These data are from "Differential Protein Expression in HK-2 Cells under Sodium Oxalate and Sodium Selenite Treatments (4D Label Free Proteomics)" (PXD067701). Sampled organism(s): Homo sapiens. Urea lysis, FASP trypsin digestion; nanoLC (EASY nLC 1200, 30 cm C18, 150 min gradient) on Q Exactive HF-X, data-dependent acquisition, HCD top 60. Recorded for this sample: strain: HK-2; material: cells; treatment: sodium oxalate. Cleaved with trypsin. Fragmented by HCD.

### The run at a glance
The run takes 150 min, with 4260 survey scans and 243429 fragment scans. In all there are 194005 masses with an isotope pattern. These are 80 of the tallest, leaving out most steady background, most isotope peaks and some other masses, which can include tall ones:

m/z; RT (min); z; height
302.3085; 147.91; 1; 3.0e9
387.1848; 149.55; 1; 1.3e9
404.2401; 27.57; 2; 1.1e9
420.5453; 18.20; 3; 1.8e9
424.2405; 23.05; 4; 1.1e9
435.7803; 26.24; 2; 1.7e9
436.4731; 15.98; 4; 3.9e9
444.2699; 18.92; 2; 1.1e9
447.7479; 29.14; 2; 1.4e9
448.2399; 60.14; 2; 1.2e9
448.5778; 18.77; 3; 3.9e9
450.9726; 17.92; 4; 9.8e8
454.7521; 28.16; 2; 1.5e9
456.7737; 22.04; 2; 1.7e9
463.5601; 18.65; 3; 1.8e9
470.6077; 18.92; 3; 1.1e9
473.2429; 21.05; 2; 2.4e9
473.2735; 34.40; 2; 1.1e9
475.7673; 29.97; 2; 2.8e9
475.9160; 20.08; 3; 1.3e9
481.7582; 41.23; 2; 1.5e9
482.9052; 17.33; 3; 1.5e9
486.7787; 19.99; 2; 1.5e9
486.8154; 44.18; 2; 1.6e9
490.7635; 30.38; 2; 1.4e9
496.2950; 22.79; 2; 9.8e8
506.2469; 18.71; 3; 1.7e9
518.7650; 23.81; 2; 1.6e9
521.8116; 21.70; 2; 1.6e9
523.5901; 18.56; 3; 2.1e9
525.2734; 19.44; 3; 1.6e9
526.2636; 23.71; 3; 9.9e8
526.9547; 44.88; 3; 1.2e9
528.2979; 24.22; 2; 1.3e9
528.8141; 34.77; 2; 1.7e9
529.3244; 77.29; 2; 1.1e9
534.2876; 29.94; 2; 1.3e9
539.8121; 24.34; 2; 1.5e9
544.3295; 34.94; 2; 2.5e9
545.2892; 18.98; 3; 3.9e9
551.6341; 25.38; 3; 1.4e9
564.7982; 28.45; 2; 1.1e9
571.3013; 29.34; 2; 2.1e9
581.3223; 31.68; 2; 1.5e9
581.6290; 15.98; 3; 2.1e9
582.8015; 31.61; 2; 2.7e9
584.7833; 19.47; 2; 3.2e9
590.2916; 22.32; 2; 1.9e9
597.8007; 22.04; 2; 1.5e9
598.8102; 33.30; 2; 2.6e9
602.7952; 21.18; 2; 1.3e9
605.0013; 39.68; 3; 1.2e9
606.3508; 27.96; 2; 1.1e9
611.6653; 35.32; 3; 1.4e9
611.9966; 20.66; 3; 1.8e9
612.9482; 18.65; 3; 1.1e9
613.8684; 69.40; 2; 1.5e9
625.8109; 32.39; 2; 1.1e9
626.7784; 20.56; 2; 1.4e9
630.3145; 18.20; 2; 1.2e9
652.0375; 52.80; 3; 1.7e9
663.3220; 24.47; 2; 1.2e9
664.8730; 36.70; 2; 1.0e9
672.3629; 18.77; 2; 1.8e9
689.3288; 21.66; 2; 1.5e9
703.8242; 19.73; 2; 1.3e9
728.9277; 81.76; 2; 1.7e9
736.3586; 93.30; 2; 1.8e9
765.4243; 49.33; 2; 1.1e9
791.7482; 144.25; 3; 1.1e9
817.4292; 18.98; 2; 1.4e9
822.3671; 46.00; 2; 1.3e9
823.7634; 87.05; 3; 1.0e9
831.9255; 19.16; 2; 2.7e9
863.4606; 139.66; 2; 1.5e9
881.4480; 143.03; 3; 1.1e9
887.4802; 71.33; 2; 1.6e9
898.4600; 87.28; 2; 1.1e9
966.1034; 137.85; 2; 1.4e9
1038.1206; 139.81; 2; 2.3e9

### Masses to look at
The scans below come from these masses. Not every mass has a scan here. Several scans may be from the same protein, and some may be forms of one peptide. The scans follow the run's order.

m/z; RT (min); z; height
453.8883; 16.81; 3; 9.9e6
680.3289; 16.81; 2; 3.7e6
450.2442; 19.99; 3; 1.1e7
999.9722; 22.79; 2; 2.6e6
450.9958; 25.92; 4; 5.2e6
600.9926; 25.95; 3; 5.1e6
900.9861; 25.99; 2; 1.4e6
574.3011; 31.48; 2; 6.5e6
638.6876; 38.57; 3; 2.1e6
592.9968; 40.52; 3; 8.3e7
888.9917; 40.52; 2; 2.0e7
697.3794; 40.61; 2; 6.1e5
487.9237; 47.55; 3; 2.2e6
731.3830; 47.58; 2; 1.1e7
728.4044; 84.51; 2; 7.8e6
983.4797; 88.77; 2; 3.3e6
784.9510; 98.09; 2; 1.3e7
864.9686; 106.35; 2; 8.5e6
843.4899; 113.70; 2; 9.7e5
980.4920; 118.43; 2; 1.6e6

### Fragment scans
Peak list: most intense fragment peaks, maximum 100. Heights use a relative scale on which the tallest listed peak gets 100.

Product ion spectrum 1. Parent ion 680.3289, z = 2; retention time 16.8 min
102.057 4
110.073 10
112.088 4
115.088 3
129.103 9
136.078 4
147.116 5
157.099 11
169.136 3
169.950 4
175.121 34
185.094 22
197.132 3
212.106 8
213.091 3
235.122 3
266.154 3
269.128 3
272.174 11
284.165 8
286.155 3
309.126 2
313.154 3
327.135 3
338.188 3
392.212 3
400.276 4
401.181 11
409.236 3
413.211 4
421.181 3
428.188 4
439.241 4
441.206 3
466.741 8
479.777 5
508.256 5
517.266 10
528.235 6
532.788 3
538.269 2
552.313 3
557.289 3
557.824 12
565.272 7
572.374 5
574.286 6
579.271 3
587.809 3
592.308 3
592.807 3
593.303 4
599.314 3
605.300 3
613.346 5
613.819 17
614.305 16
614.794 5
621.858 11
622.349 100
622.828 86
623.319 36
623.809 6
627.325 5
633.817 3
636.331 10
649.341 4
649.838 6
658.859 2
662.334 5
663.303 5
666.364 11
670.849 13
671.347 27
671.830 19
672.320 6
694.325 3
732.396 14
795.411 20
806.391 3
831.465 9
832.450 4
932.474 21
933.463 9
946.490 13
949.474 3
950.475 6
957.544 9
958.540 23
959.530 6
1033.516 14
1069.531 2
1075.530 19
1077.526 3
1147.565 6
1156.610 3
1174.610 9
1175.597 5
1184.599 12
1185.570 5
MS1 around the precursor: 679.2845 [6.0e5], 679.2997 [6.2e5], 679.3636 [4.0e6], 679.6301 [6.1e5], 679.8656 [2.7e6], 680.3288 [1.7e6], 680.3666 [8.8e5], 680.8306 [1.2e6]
Best hit: DPNTHENLTYR
Certainty: secure
Protein: Plectin (PLEC, Q15149)
Peaks accounted for: immonium E (102.06); immonium H (110.07); immonium R-NH3 (112.09); immonium Y (136.08); y1 (175.12); a2 (185.09); b2 (213.09); b3-H2O (309.13); internal-PNT (313.15); b3 (327.14); y2 (338.19); b4 (428.19); y3 (439.24); y7++ (466.74); y8-H2O++ (508.26); y8++ (517.27); y4 (552.31); y9-H2O++ (565.27); y9++ (574.29); y10-H2O++ (613.82); y10-NH3++ (614.31); y5-NH3 (649.34); y5 (666.36); y6 (795.41); y7 (932.47); y8 (1033.52); y9 (1147.57)

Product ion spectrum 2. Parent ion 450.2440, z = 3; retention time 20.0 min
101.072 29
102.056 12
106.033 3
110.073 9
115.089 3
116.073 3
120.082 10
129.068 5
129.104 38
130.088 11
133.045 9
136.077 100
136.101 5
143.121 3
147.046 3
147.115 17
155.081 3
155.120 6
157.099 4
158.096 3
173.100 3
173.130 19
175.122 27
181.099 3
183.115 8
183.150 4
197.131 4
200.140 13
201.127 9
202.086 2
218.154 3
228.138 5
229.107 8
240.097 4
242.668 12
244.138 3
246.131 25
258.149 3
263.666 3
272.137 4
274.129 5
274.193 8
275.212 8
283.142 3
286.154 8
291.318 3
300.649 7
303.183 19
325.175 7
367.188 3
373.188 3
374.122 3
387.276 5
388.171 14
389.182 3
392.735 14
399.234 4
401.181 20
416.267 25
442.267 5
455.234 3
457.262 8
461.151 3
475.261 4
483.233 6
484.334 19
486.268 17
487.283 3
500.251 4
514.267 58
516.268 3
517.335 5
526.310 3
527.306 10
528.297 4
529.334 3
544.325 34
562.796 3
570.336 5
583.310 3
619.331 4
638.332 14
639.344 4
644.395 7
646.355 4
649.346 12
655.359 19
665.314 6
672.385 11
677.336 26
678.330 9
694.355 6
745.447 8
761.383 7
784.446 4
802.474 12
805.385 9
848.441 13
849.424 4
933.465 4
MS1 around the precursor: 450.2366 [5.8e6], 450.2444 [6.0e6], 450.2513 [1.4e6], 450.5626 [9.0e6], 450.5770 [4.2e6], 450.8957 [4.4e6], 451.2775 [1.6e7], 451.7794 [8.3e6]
Best hit: DRELYQQLQR
Certainty: secure
Protein: Plectin (PLEC, Q15149)
Peaks accounted for: immonium Q (101.07); immonium E (102.06); immonium Y (136.08); y1-NH3 (158.10); y1 (175.12); a2 (244.14); b2 (272.14); y2-NH3 (286.15); y2 (303.18); a3 (373.19); y3-NH3 (399.23); b3 (401.18); y3 (416.27); b4 (514.27); y4-NH3 (527.31); y4 (544.33); y5-NH3 (655.36); y5 (672.39); b5 (677.34); b6 (805.39); b7 (933.47)

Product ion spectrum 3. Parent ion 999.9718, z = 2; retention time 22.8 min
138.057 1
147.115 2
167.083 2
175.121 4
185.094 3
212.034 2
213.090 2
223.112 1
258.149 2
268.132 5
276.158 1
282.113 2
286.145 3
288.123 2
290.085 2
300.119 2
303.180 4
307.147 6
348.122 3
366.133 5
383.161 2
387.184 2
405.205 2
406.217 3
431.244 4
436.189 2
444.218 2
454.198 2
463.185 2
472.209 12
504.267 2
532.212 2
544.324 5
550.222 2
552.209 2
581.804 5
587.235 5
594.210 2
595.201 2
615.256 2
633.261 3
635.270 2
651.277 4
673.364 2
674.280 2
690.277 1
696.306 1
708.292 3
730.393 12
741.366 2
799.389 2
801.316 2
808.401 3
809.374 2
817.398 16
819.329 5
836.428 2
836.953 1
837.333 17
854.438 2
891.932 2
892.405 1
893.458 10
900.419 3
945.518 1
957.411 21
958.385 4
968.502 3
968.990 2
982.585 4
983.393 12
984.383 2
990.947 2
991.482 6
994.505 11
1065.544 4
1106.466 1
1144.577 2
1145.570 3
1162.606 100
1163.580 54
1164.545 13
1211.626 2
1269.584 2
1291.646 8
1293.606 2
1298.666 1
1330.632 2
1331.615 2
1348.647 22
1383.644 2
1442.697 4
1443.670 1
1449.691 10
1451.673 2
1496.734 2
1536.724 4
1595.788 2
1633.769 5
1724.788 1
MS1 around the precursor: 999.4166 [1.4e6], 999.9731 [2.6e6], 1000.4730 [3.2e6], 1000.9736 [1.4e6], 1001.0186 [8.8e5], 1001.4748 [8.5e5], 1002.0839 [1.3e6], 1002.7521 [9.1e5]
Best hit: YSDPSTGEPATYGELQQR
Certainty: secure
Protein: Plectin (PLEC, Q15149)
Peaks accounted for: internal-PS-H2O (167.08); y1 (175.12); internal-PS (185.09); internal-DP (213.09); a2 (223.11); internal-PST-H2O (268.13); internal-PST (286.15); internal-TGE (288.12); y2 (303.18); b3-H2O (348.12); b3 (366.13); y3 (431.24); b4 (463.19); internal-PSTGE (472.21); b5-H2O (532.21); y4 (544.32); b5 (550.22); y10++ (581.80); b6-H2O (633.26); b6 (651.28); y5 (673.36); b7-H2O (690.28); b7 (708.29); y6 (730.39); y15-H2O++ (808.40); y15++ (817.40); b8-H2O (819.33); b8 (837.33); y7 (893.46); parent-H2O++ (990.95); y8 (994.51); y9 (1065.54); b11 (1106.47); y10-H2O (1144.58); y10-NH3 (1145.57); y10 (1162.61); y11 (1291.65); y12-H2O (1330.63); y12-NH3 (1331.62); y12 (1348.65); y13 (1449.69); y14 (1536.72); y15 (1633.77)

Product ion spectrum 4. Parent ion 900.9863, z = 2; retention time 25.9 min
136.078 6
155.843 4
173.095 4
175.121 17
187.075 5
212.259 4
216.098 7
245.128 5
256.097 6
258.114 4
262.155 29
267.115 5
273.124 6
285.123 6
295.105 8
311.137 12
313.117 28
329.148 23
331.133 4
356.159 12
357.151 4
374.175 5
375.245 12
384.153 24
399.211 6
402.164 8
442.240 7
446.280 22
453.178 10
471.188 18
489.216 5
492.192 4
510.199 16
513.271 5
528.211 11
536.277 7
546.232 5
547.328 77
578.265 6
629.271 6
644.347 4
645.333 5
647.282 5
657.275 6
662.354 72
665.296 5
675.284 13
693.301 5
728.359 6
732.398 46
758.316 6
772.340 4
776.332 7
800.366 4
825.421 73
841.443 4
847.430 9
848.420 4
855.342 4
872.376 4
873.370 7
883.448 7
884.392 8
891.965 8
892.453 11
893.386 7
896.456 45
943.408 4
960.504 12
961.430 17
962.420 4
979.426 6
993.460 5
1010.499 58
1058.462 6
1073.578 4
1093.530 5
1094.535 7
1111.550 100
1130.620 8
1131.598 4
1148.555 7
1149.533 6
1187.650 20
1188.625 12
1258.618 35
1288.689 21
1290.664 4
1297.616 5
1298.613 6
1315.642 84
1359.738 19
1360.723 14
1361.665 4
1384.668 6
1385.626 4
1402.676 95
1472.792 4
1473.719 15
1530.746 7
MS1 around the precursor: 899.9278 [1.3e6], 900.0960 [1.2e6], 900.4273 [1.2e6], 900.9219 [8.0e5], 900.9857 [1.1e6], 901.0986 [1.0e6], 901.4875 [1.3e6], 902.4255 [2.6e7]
Best hit: EAQIATGGIIDPVHSHR
Certainty: secure
Protein: Plectin (PLEC, Q15149) (or a close relative)
Peaks accounted for: a2 (173.10); y1 (175.12); b3-H2O (311.14); b3 (329.15); y3 (399.21); b4 (442.24); b5 (513.27); y4 (536.28); b8 (728.36); y6 (732.40); b9 (841.44); y7 (847.43); parent-H2O++ (891.97); parent-NH3++ (892.45); y8 (960.50); y9 (1073.58); y10 (1130.62); y11 (1187.65); y12 (1288.69); y13 (1359.74); y14 (1472.79)

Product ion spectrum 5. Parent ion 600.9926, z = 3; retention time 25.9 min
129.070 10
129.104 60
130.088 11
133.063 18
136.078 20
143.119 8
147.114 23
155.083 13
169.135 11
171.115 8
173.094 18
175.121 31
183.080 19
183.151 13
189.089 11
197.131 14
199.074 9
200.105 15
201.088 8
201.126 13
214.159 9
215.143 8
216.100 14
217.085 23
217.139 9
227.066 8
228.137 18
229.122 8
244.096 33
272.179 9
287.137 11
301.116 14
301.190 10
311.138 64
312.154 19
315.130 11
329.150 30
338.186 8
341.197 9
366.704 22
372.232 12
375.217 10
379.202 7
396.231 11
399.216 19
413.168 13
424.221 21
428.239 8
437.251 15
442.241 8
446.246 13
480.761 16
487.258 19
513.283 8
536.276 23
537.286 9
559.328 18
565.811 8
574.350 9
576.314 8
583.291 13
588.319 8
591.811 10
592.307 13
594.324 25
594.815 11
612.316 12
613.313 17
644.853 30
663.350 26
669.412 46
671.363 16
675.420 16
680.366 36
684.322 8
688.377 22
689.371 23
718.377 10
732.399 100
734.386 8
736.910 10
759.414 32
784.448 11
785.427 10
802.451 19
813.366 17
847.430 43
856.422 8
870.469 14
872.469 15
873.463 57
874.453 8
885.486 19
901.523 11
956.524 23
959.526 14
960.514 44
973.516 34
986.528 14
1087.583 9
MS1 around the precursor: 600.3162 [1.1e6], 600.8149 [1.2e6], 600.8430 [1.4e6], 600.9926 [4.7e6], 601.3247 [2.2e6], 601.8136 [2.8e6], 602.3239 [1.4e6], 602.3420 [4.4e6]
The same neutral mass as scan 4, at another charge and at about the same time. The peaks in common include that scan's b3, b4, y1, y3, y4, y6, y7 and y8.
Best hit: EAQIATGGIIDPVHSHR
Certainty: secure
Protein: Plectin (PLEC, Q15149) (or a close relative)
Peaks accounted for: a2 (173.09); y1 (175.12); b2-H2O (183.08); b2 (201.09); internal-TGG (216.10); internal-GGI (228.14); internal-ATGG (287.14); b3-H2O (311.14); b3 (329.15); y6++ (366.70); y3 (399.22); b4-H2O (424.22); b4 (442.24); y8++ (480.76); y4 (536.28); y10++ (565.81); y11++ (594.32); y12++ (644.85); y13-H2O++ (671.36); y13++ (680.37); y6 (732.40); y14++ (736.91); y7 (847.43); y8 (960.51)

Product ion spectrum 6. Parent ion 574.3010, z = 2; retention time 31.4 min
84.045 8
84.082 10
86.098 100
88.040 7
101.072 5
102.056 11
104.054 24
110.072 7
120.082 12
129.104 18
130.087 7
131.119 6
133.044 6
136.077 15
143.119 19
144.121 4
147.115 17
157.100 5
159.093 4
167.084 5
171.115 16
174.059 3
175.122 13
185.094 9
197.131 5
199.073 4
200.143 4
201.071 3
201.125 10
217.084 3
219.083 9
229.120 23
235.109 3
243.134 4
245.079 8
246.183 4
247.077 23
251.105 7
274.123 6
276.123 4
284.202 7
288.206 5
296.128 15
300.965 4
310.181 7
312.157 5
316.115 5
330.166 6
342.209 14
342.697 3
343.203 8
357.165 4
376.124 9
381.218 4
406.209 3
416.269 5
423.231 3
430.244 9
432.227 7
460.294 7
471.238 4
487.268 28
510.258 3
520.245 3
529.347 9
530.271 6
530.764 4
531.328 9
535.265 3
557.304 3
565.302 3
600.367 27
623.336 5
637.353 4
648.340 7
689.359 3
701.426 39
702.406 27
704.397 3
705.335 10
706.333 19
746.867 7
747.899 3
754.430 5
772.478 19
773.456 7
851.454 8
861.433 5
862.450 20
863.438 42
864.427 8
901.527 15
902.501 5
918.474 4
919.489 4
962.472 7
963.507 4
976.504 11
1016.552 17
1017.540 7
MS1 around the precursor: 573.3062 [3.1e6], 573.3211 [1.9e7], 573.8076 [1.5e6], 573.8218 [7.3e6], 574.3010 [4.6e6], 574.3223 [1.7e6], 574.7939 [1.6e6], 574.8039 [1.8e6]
Best hit: MDEATALQLR
Certainty: secure
Protein: Plectin (PLEC, Q15149)
Peaks accounted for: immonium E-H2O (84.05); immonium L/I (86.10); immonium D (88.04); immonium Q (101.07); immonium E (102.06); immonium M (104.05); y1 (175.12); a2 (219.08); b2 (247.08); y2 (288.21); internal-DEA (316.12); y6-H2O++ (342.21); b3 (376.12); y3 (416.27); y4 (529.35); parent-H2O++ (565.30); y6 (701.43); y7 (772.48); y8 (901.53); y9 (1016.55)

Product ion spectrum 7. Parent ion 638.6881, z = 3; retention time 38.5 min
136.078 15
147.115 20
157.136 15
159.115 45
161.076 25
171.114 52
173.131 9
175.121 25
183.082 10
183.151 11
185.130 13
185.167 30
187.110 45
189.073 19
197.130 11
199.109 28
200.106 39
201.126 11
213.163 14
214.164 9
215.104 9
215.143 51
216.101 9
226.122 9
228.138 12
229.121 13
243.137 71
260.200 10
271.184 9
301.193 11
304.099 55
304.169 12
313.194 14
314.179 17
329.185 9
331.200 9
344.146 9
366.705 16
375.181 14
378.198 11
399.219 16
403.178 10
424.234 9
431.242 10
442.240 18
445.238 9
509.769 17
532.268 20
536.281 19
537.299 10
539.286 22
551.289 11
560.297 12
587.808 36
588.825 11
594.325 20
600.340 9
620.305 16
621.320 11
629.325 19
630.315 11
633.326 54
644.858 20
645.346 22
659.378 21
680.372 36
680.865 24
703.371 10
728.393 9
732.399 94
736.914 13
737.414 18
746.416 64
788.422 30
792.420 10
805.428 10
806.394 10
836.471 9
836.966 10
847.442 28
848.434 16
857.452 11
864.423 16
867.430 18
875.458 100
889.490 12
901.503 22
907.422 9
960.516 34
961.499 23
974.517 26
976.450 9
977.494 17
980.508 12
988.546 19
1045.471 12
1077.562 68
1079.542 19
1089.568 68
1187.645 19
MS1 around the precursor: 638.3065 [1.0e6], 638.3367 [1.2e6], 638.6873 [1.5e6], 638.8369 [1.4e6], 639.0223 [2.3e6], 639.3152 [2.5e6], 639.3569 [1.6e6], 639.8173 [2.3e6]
Against scan 4, the neutral mass is about 113.08 Da heavier. Recurring here: scan 4's y1, y3, y4, y6, y8 and y11. Moved by the same mass: that scan's b3 to 442.24 (b4 here).
Best hit: LEAQIATGGIIDPVHSHR
Certainty: secure
Protein: Plectin (PLEC, Q15149) (or a close relative)
Peaks accounted for: y1 (175.12); a2 (215.14); internal-TGG (216.10); internal-GGI (228.14); b2 (243.14); internal-AQI (313.19); b3 (314.18); internal-TGGI (329.19); y6++ (366.71); y3 (399.22); b4 (442.24); y4 (536.28); y9++ (537.30); y11++ (594.33); y12++ (644.86); y13++ (680.37); y14-NH3++ (728.39); y6 (732.40); y14++ (736.91); y14++ isotope (737.41); y15-NH3++ (792.42); y16++ (836.47); y16++ isotope (836.97); y8 (960.52); y11 (1187.65)

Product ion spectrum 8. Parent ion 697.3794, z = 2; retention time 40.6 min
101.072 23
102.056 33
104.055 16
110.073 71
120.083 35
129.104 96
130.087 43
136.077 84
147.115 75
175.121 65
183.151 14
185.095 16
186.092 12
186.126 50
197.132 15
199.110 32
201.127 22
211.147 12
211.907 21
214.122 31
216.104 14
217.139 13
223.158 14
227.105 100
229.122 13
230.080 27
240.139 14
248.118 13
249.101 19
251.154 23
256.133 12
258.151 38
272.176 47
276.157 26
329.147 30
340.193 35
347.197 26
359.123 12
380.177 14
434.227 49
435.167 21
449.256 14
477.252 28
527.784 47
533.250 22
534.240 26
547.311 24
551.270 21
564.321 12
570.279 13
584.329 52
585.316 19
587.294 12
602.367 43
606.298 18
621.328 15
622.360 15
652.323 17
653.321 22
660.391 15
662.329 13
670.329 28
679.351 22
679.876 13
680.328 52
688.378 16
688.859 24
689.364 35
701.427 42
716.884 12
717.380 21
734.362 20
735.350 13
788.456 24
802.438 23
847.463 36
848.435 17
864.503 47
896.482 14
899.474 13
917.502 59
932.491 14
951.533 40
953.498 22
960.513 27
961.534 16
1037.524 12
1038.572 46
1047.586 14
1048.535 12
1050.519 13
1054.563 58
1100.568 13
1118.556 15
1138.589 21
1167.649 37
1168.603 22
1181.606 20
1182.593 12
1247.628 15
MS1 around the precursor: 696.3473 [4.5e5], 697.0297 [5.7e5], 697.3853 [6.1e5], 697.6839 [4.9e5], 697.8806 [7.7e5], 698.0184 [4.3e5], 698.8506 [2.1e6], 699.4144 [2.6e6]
Best hit: PELHEQLLSAEK
Certainty: secure
Protein: Plectin (PLEC, Q15149)
Peaks accounted for: immonium Q (101.07); immonium E (102.06); immonium H (110.07); y1-H2O (129.10); y1-NH3 (130.09); y1 (147.12); a2 (199.11); b2 (227.11); y2-H2O (258.15); y2 (276.16); b3 (340.19); y3 (347.20); y4 (434.23); a4 (449.26); b4 (477.25); y9++ (527.78); y5 (547.31); y10++ (584.33); b5 (606.30); y6 (660.39); parent-H2O++ (688.38); parent-NH3++ (688.86); parent-NH3++ isotope (689.36); b6 (734.36); y7 (788.46); y8-H2O (899.47); y8 (917.50); b8 (960.51); y9-NH3 (1037.52); y9 (1054.56); b10-H2O (1100.57); y10 (1167.65); b11 (1247.63)

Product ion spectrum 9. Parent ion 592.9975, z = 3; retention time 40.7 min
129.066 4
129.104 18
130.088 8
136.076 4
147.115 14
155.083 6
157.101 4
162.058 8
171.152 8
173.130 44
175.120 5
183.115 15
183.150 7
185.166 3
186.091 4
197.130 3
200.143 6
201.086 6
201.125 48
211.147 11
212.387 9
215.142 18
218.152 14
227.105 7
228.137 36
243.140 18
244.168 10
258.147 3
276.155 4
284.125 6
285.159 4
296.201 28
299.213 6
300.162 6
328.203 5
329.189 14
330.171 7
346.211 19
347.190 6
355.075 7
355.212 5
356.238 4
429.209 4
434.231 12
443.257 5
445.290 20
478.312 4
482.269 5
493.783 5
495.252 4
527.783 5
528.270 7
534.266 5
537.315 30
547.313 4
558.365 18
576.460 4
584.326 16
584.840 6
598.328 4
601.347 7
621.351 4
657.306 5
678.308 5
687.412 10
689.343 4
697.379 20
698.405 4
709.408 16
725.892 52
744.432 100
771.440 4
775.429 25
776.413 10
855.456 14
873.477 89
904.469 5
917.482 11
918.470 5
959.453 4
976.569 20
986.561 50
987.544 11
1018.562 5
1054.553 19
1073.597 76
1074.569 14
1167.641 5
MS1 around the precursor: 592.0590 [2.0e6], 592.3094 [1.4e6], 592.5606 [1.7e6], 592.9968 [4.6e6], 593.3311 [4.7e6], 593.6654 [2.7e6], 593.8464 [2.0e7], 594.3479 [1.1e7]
Against scan 8, this peptide measures about 383.23 Da heavier. The peaks in common include that scan's y3, y4, y5, y8, y9, y9++, y10 and y10++.
Best hit: AGVVGPELHEQLLSAEK
Certainty: secure
Protein: Plectin (PLEC, Q15149)
Peaks accounted for: b2 (129.07); y1-H2O (129.10); y1-NH3 (130.09); y1 (147.12); a3 (200.14); b3 (228.14); y2-H2O (258.15); y2 (276.16); internal-GPE (284.13); y3-H2O (329.19); y3-NH3 (330.17); y3 (347.19); y4 (434.23); b10++ (495.25); y9++ (527.78); y5 (547.31); y10++ (584.33); y12++ (697.38); y13++ (725.89); y7-NH3 (771.44); y14++ (775.43); y8 (917.48); y9 (1054.55); y10 (1167.64)

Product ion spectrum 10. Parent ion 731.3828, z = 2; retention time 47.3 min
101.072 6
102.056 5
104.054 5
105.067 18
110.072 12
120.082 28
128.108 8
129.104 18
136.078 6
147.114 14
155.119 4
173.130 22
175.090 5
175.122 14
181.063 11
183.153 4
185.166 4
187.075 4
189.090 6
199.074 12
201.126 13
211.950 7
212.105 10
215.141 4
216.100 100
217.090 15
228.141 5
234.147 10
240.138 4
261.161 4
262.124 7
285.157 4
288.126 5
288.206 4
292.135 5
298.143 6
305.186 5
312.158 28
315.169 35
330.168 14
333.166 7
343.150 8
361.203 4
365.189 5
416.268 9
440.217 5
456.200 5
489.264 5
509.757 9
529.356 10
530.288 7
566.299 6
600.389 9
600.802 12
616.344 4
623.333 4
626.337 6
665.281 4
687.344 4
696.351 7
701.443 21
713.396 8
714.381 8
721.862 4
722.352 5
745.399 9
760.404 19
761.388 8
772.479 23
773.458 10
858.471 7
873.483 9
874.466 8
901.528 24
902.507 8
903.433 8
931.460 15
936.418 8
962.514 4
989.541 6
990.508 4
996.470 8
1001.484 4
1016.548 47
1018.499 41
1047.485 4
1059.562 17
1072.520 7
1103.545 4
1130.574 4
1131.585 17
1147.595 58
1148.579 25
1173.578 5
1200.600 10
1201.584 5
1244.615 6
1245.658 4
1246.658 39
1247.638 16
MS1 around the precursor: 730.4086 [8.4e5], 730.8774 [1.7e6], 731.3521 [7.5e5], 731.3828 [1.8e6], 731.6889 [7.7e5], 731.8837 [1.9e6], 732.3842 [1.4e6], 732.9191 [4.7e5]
Relative to scan 6, this peptide measures about 314.16 Da heavier. Recurring here: scan 6's y1, y2, y3, y4, y6, y7, y8 and y9.
Best hit: SQVMDEATALQLR
Certainty: secure
Protein: Plectin (PLEC, Q15149)
Peaks accounted for: immonium Q (101.07); immonium E (102.06); immonium M (104.05); y1 (175.12); b2-NH3 (199.07); b2 (216.10); y2 (288.21); b3-NH3 (298.14); b3 (315.17); y3 (416.27); y4 (529.36); y5 (600.39); y6 (701.44); y7 (772.48); y8 (901.53); y9 (1016.55); y10-NH3 (1130.57); y10 (1147.60); y11 (1246.66)

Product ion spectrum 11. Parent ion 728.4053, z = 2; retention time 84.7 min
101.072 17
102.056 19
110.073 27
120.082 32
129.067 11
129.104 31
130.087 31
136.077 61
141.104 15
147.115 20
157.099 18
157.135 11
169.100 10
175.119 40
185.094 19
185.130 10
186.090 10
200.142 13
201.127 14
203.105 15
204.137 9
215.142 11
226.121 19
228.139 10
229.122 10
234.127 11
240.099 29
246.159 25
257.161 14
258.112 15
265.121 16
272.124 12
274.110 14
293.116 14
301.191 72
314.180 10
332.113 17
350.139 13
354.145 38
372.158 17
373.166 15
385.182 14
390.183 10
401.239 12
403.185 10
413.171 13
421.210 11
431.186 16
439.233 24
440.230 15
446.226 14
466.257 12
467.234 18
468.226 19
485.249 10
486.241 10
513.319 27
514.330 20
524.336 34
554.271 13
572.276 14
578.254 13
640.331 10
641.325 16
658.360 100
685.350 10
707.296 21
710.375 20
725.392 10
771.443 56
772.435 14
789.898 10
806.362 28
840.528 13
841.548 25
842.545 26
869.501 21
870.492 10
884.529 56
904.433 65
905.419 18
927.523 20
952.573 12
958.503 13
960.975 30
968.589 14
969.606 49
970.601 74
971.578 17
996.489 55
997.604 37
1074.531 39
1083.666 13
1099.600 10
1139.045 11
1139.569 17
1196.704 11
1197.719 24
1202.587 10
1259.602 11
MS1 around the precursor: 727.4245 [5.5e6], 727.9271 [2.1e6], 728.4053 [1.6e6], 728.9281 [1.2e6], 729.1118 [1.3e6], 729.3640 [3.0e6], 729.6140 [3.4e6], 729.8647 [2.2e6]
Best hit: DGTGQLLLPLSDAR
Certainty: probable
Protein: Plectin (PLEC, Q15149)
Peaks accounted for: immonium Q (101.07); y1 (175.12); y2 (246.16); b3 (274.11); y4-NH3 (431.19); b6-H2O (554.27); b6 (572.28); y6-H2O (640.33); y6-NH3 (641.33); y6 (658.36); b7 (685.35); y7 (771.44); y8 (884.53); y9 (997.60)

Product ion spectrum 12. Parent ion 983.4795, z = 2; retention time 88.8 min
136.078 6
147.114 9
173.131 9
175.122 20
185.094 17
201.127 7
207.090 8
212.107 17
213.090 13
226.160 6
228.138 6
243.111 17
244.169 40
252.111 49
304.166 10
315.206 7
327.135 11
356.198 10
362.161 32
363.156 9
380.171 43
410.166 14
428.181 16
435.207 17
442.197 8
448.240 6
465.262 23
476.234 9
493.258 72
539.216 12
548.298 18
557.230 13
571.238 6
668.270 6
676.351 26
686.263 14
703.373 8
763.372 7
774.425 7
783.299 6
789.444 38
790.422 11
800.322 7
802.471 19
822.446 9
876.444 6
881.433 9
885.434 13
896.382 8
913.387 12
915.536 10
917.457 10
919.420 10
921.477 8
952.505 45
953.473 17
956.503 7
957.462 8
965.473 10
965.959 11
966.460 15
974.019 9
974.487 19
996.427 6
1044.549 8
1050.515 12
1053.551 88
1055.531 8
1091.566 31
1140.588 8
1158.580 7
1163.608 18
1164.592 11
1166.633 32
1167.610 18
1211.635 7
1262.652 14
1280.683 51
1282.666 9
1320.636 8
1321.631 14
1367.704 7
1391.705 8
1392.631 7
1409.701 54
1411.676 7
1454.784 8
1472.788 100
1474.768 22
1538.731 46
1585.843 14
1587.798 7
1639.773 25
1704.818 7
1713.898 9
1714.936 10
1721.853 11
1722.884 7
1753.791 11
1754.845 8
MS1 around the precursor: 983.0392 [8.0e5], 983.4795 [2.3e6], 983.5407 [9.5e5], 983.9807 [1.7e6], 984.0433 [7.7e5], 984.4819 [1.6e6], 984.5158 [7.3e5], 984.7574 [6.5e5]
Best hit: DPNTEENLTYLQLMER
Certainty: secure
Protein: Plectin (PLEC, Q15149)
Peaks accounted for: immonium Y (136.08); y1 (175.12); a2 (185.09); b2 (213.09); y2 (304.17); b3 (327.14); b4-H2O (410.17); b4 (428.18); y3 (435.21); internal-PNTE (442.20); b5-H2O (539.22); y4 (548.30); b5 (557.23); internal-PNTEE (571.24); b6-H2O (668.27); y5 (676.35); b6 (686.26); b7-NH3 (783.30); y6 (789.44); b7 (800.32); b8-NH3 (896.38); b8 (913.39); y15-NH3++ (917.46); y7 (952.51); parent-H2O++ (974.49); b9-H2O (996.43); y8 (1053.55); y9 (1166.63); y10-H2O (1262.65); y10 (1280.68); y11-H2O (1391.71); y11 (1409.70)

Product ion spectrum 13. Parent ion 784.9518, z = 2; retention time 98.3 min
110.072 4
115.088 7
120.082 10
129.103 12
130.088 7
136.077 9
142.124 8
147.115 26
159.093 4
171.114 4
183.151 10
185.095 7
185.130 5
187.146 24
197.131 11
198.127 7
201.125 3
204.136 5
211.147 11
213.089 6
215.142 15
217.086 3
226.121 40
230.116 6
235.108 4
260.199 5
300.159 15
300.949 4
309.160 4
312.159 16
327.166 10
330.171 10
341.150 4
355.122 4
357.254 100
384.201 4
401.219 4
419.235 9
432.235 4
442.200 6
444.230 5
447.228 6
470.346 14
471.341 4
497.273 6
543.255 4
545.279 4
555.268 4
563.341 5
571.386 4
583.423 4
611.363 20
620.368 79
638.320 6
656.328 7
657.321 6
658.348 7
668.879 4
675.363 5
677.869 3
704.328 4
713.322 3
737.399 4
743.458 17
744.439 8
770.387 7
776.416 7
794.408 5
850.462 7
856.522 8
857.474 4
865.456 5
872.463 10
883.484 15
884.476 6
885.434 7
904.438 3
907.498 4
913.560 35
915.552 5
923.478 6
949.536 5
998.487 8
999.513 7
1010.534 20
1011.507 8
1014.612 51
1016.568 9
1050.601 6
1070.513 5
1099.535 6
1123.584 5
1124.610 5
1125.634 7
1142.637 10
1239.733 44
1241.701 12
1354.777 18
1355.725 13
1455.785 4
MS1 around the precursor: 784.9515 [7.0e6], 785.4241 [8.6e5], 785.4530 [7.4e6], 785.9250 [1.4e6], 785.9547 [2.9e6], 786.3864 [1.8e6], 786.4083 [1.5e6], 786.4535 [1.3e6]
Best hit: ITDPQTGLC(+57.02)LLPLK
Certainty: secure
Protein: Plectin (PLEC, Q15149)
Peaks accounted for: y1-H2O (129.10); y1-NH3 (130.09); y1 (147.12); internal-GL (171.11); internal-LP-CO (183.15); internal-DP-CO (185.10); a2 (187.15); b2-H2O (197.13); internal-PQ-CO (198.13); internal-LP (211.15); internal-DP (213.09); b2 (215.14); internal-PQ (226.12); internal-QT (230.12); y2 (260.20); b3-H2O (312.16); b3 (330.17); internal-DPQ (341.15); y3 (357.25); internal-TDPQ (442.20); internal-GLC(+57.02)L (444.23); y4 (470.35); internal-PQTGL (497.27); b5 (555.27); y5 (583.42); y11-H2O++ (611.36); y11++ (620.37); b6-H2O (638.32); b6 (656.33); y12-H2O++ (668.88); y12++ (677.87); y6 (743.46); parent-NH3++ (776.42); y7 (856.52); y8 (913.56); y9 (1014.61); b10 (1099.54); y10-NH3 (1125.63); y10 (1142.64); y11 (1239.73); y12 (1354.78); y13 (1455.79)

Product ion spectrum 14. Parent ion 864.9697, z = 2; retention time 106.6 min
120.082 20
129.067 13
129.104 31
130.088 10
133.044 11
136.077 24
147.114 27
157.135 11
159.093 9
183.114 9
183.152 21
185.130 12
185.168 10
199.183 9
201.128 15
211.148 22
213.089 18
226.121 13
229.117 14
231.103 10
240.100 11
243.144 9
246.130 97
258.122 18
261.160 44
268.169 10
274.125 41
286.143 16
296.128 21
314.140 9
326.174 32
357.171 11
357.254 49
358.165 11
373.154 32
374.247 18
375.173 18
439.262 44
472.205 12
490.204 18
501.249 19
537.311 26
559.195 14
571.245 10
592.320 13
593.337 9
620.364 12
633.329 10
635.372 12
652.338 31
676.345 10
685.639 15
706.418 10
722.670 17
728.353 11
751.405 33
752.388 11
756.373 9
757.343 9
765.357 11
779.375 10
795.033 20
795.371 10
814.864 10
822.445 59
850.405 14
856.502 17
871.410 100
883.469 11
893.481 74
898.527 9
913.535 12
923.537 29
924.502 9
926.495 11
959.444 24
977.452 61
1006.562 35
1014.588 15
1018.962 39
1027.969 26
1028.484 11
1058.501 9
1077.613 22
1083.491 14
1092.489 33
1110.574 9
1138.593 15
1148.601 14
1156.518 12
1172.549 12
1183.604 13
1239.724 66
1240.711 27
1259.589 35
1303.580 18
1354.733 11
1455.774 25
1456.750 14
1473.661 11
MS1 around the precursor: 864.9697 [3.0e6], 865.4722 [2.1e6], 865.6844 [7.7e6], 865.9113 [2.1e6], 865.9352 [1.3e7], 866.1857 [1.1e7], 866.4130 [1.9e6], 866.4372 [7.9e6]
Compared with scan 13, the neutral mass is about 160.04 Da heavier. The peaks in common include that scan's y1, y3, y11 and y11++. Shifted by that mass: that scan's b2 to 375.17 (b3 here), b3 to 490.20 (b4 here), b10 to 1259.59 (b11 here).
Best hit: C(+57.02)ITDPQTGLC(+57.02)LLPLK
Certainty: secure
Protein: Plectin (PLEC, Q15149)
Peaks accounted for: y1-H2O (129.10); y1-NH3 (130.09); a1 (133.04); y1 (147.11); a2 (246.13); b2 (274.13); internal-TDP-H2O (296.13); internal-TDP (314.14); y3 (357.25); b3 (375.17); b4 (490.20); y11++ (620.36); y11 (1239.72); b11 (1259.59); y12 (1354.73)

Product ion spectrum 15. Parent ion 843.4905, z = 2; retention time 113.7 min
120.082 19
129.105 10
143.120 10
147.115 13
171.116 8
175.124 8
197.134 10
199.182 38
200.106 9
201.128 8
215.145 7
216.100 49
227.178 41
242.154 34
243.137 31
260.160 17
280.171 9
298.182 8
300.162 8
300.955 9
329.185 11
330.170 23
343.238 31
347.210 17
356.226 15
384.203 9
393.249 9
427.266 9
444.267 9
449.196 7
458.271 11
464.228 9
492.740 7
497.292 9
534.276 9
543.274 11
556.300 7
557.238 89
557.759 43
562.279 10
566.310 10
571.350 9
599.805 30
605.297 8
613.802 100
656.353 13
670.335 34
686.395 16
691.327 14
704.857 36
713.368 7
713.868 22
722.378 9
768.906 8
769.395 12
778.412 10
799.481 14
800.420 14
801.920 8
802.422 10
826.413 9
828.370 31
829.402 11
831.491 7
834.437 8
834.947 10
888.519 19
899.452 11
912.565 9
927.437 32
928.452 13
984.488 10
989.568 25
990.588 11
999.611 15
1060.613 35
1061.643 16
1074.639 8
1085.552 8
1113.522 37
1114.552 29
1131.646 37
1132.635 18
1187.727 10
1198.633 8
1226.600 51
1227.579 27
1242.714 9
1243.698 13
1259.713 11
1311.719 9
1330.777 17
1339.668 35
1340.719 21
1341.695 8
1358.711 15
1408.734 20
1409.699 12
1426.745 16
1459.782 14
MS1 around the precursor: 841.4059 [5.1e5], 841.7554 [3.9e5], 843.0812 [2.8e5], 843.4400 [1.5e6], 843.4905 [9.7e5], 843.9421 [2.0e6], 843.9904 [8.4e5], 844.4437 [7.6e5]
Best hit: LLEAQAATGFLLDPVK
Certainty: secure
Protein: Plectin (PLEC, Q15149)
Peaks accounted for: immonium F (120.08); y1-H2O (129.11); y1 (147.12); a2 (199.18); b2 (227.18); y3 (343.24); b3 (356.23); b4 (427.27); y4 (458.27); y5 (571.35); y15-NH3++ (778.41); y7 (831.49); parent-NH3++ (834.95); y8 (888.52); y9 (989.57); y10 (1060.61); y11 (1131.65); y12 (1259.71); y14 (1459.78)

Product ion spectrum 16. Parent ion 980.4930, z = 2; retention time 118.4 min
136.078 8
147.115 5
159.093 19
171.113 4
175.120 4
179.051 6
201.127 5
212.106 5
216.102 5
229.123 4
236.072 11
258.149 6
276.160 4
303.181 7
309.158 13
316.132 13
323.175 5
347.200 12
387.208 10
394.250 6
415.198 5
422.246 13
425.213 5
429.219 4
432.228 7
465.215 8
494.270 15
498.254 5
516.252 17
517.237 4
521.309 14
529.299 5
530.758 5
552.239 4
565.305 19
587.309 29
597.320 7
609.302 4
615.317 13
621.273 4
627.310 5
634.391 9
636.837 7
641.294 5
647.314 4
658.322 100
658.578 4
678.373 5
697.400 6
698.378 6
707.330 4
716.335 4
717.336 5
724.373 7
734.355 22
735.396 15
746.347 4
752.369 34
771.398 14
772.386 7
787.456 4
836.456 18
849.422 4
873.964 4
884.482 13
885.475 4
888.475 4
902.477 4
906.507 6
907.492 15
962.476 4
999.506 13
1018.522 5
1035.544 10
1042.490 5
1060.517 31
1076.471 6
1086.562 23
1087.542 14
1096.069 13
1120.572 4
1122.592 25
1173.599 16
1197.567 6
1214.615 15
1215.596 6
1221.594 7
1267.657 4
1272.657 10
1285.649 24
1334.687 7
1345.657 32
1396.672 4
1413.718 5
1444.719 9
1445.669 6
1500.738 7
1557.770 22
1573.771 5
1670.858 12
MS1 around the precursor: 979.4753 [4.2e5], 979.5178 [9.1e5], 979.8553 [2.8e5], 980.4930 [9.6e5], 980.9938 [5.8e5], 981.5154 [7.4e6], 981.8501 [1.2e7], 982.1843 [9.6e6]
Best hit: SLWEVMQSDLIPEEQR
Certainty: secure
Protein: Plectin (PLEC, Q15149)
Peaks accounted for: immonium W (159.09); y1 (175.12); b2 (201.13); y2 (303.18); b3 (387.21); y3-NH3 (415.20); internal-LWE (429.22); y3 (432.23); b4 (516.25); b5-H2O (597.32); b5 (615.32); y5-NH3 (641.29); y5 (658.32); b6 (746.35); y6 (771.40); y7 (884.48); y8 (999.51); b9 (1076.47); y9 (1086.56); y10-NH3 (1197.57); y10 (1214.62); b11-NH3 (1285.65); y11 (1345.66); y12 (1444.72); y13 (1573.77)

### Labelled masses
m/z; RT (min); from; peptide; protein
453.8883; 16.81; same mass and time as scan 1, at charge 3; DPNTHENLTYR; PLEC
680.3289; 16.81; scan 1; DPNTHENLTYR; PLEC
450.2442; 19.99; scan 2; DRELYQQLQR; PLEC
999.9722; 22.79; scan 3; YSDPSTGEPATYGELQQR; PLEC
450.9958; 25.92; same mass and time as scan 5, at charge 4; EAQIATGGIIDPVHSHR; PLEC (or a close relative)
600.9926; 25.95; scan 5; EAQIATGGIIDPVHSHR; PLEC (or a close relative)
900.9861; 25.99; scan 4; EAQIATGGIIDPVHSHR; PLEC (or a close relative)
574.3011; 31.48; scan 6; MDEATALQLR; PLEC
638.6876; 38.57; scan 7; LEAQIATGGIIDPVHSHR; PLEC (or a close relative)
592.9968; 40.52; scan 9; AGVVGPELHEQLLSAEK; PLEC
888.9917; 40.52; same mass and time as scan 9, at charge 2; AGVVGPELHEQLLSAEK; PLEC
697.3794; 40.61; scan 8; PELHEQLLSAEK; PLEC
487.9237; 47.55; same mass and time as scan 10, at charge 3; SQVMDEATALQLR; PLEC
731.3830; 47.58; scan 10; SQVMDEATALQLR; PLEC
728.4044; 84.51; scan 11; DGTGQLLLPLSDAR; PLEC
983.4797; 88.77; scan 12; DPNTEENLTYLQLMER; PLEC
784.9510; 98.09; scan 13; ITDPQTGLC(+57.02)LLPLK; PLEC
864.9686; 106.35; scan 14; C(+57.02)ITDPQTGLC(+57.02)LLPLK; PLEC
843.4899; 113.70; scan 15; LLEAQAATGFLLDPVK; PLEC
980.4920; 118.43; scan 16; SLWEVMQSDLIPEEQR; PLEC

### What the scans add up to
- Scans 1, 2, 3, 4, 5, 6, 7, 8, 9, 10, 11, 12, 13, 14, 15 and 16: 15 peptides of Plectin (PLEC, Q15149). These scans cover residues 3130-3139, 3318-3335, 3552-3568, 3602-3619, 3651-3661, 3723-3738, 3860-3875, 4005-4018, 4037-4049 and 4229-4259 of its 4684 residues. 2 of the peptides could also come from a close relative.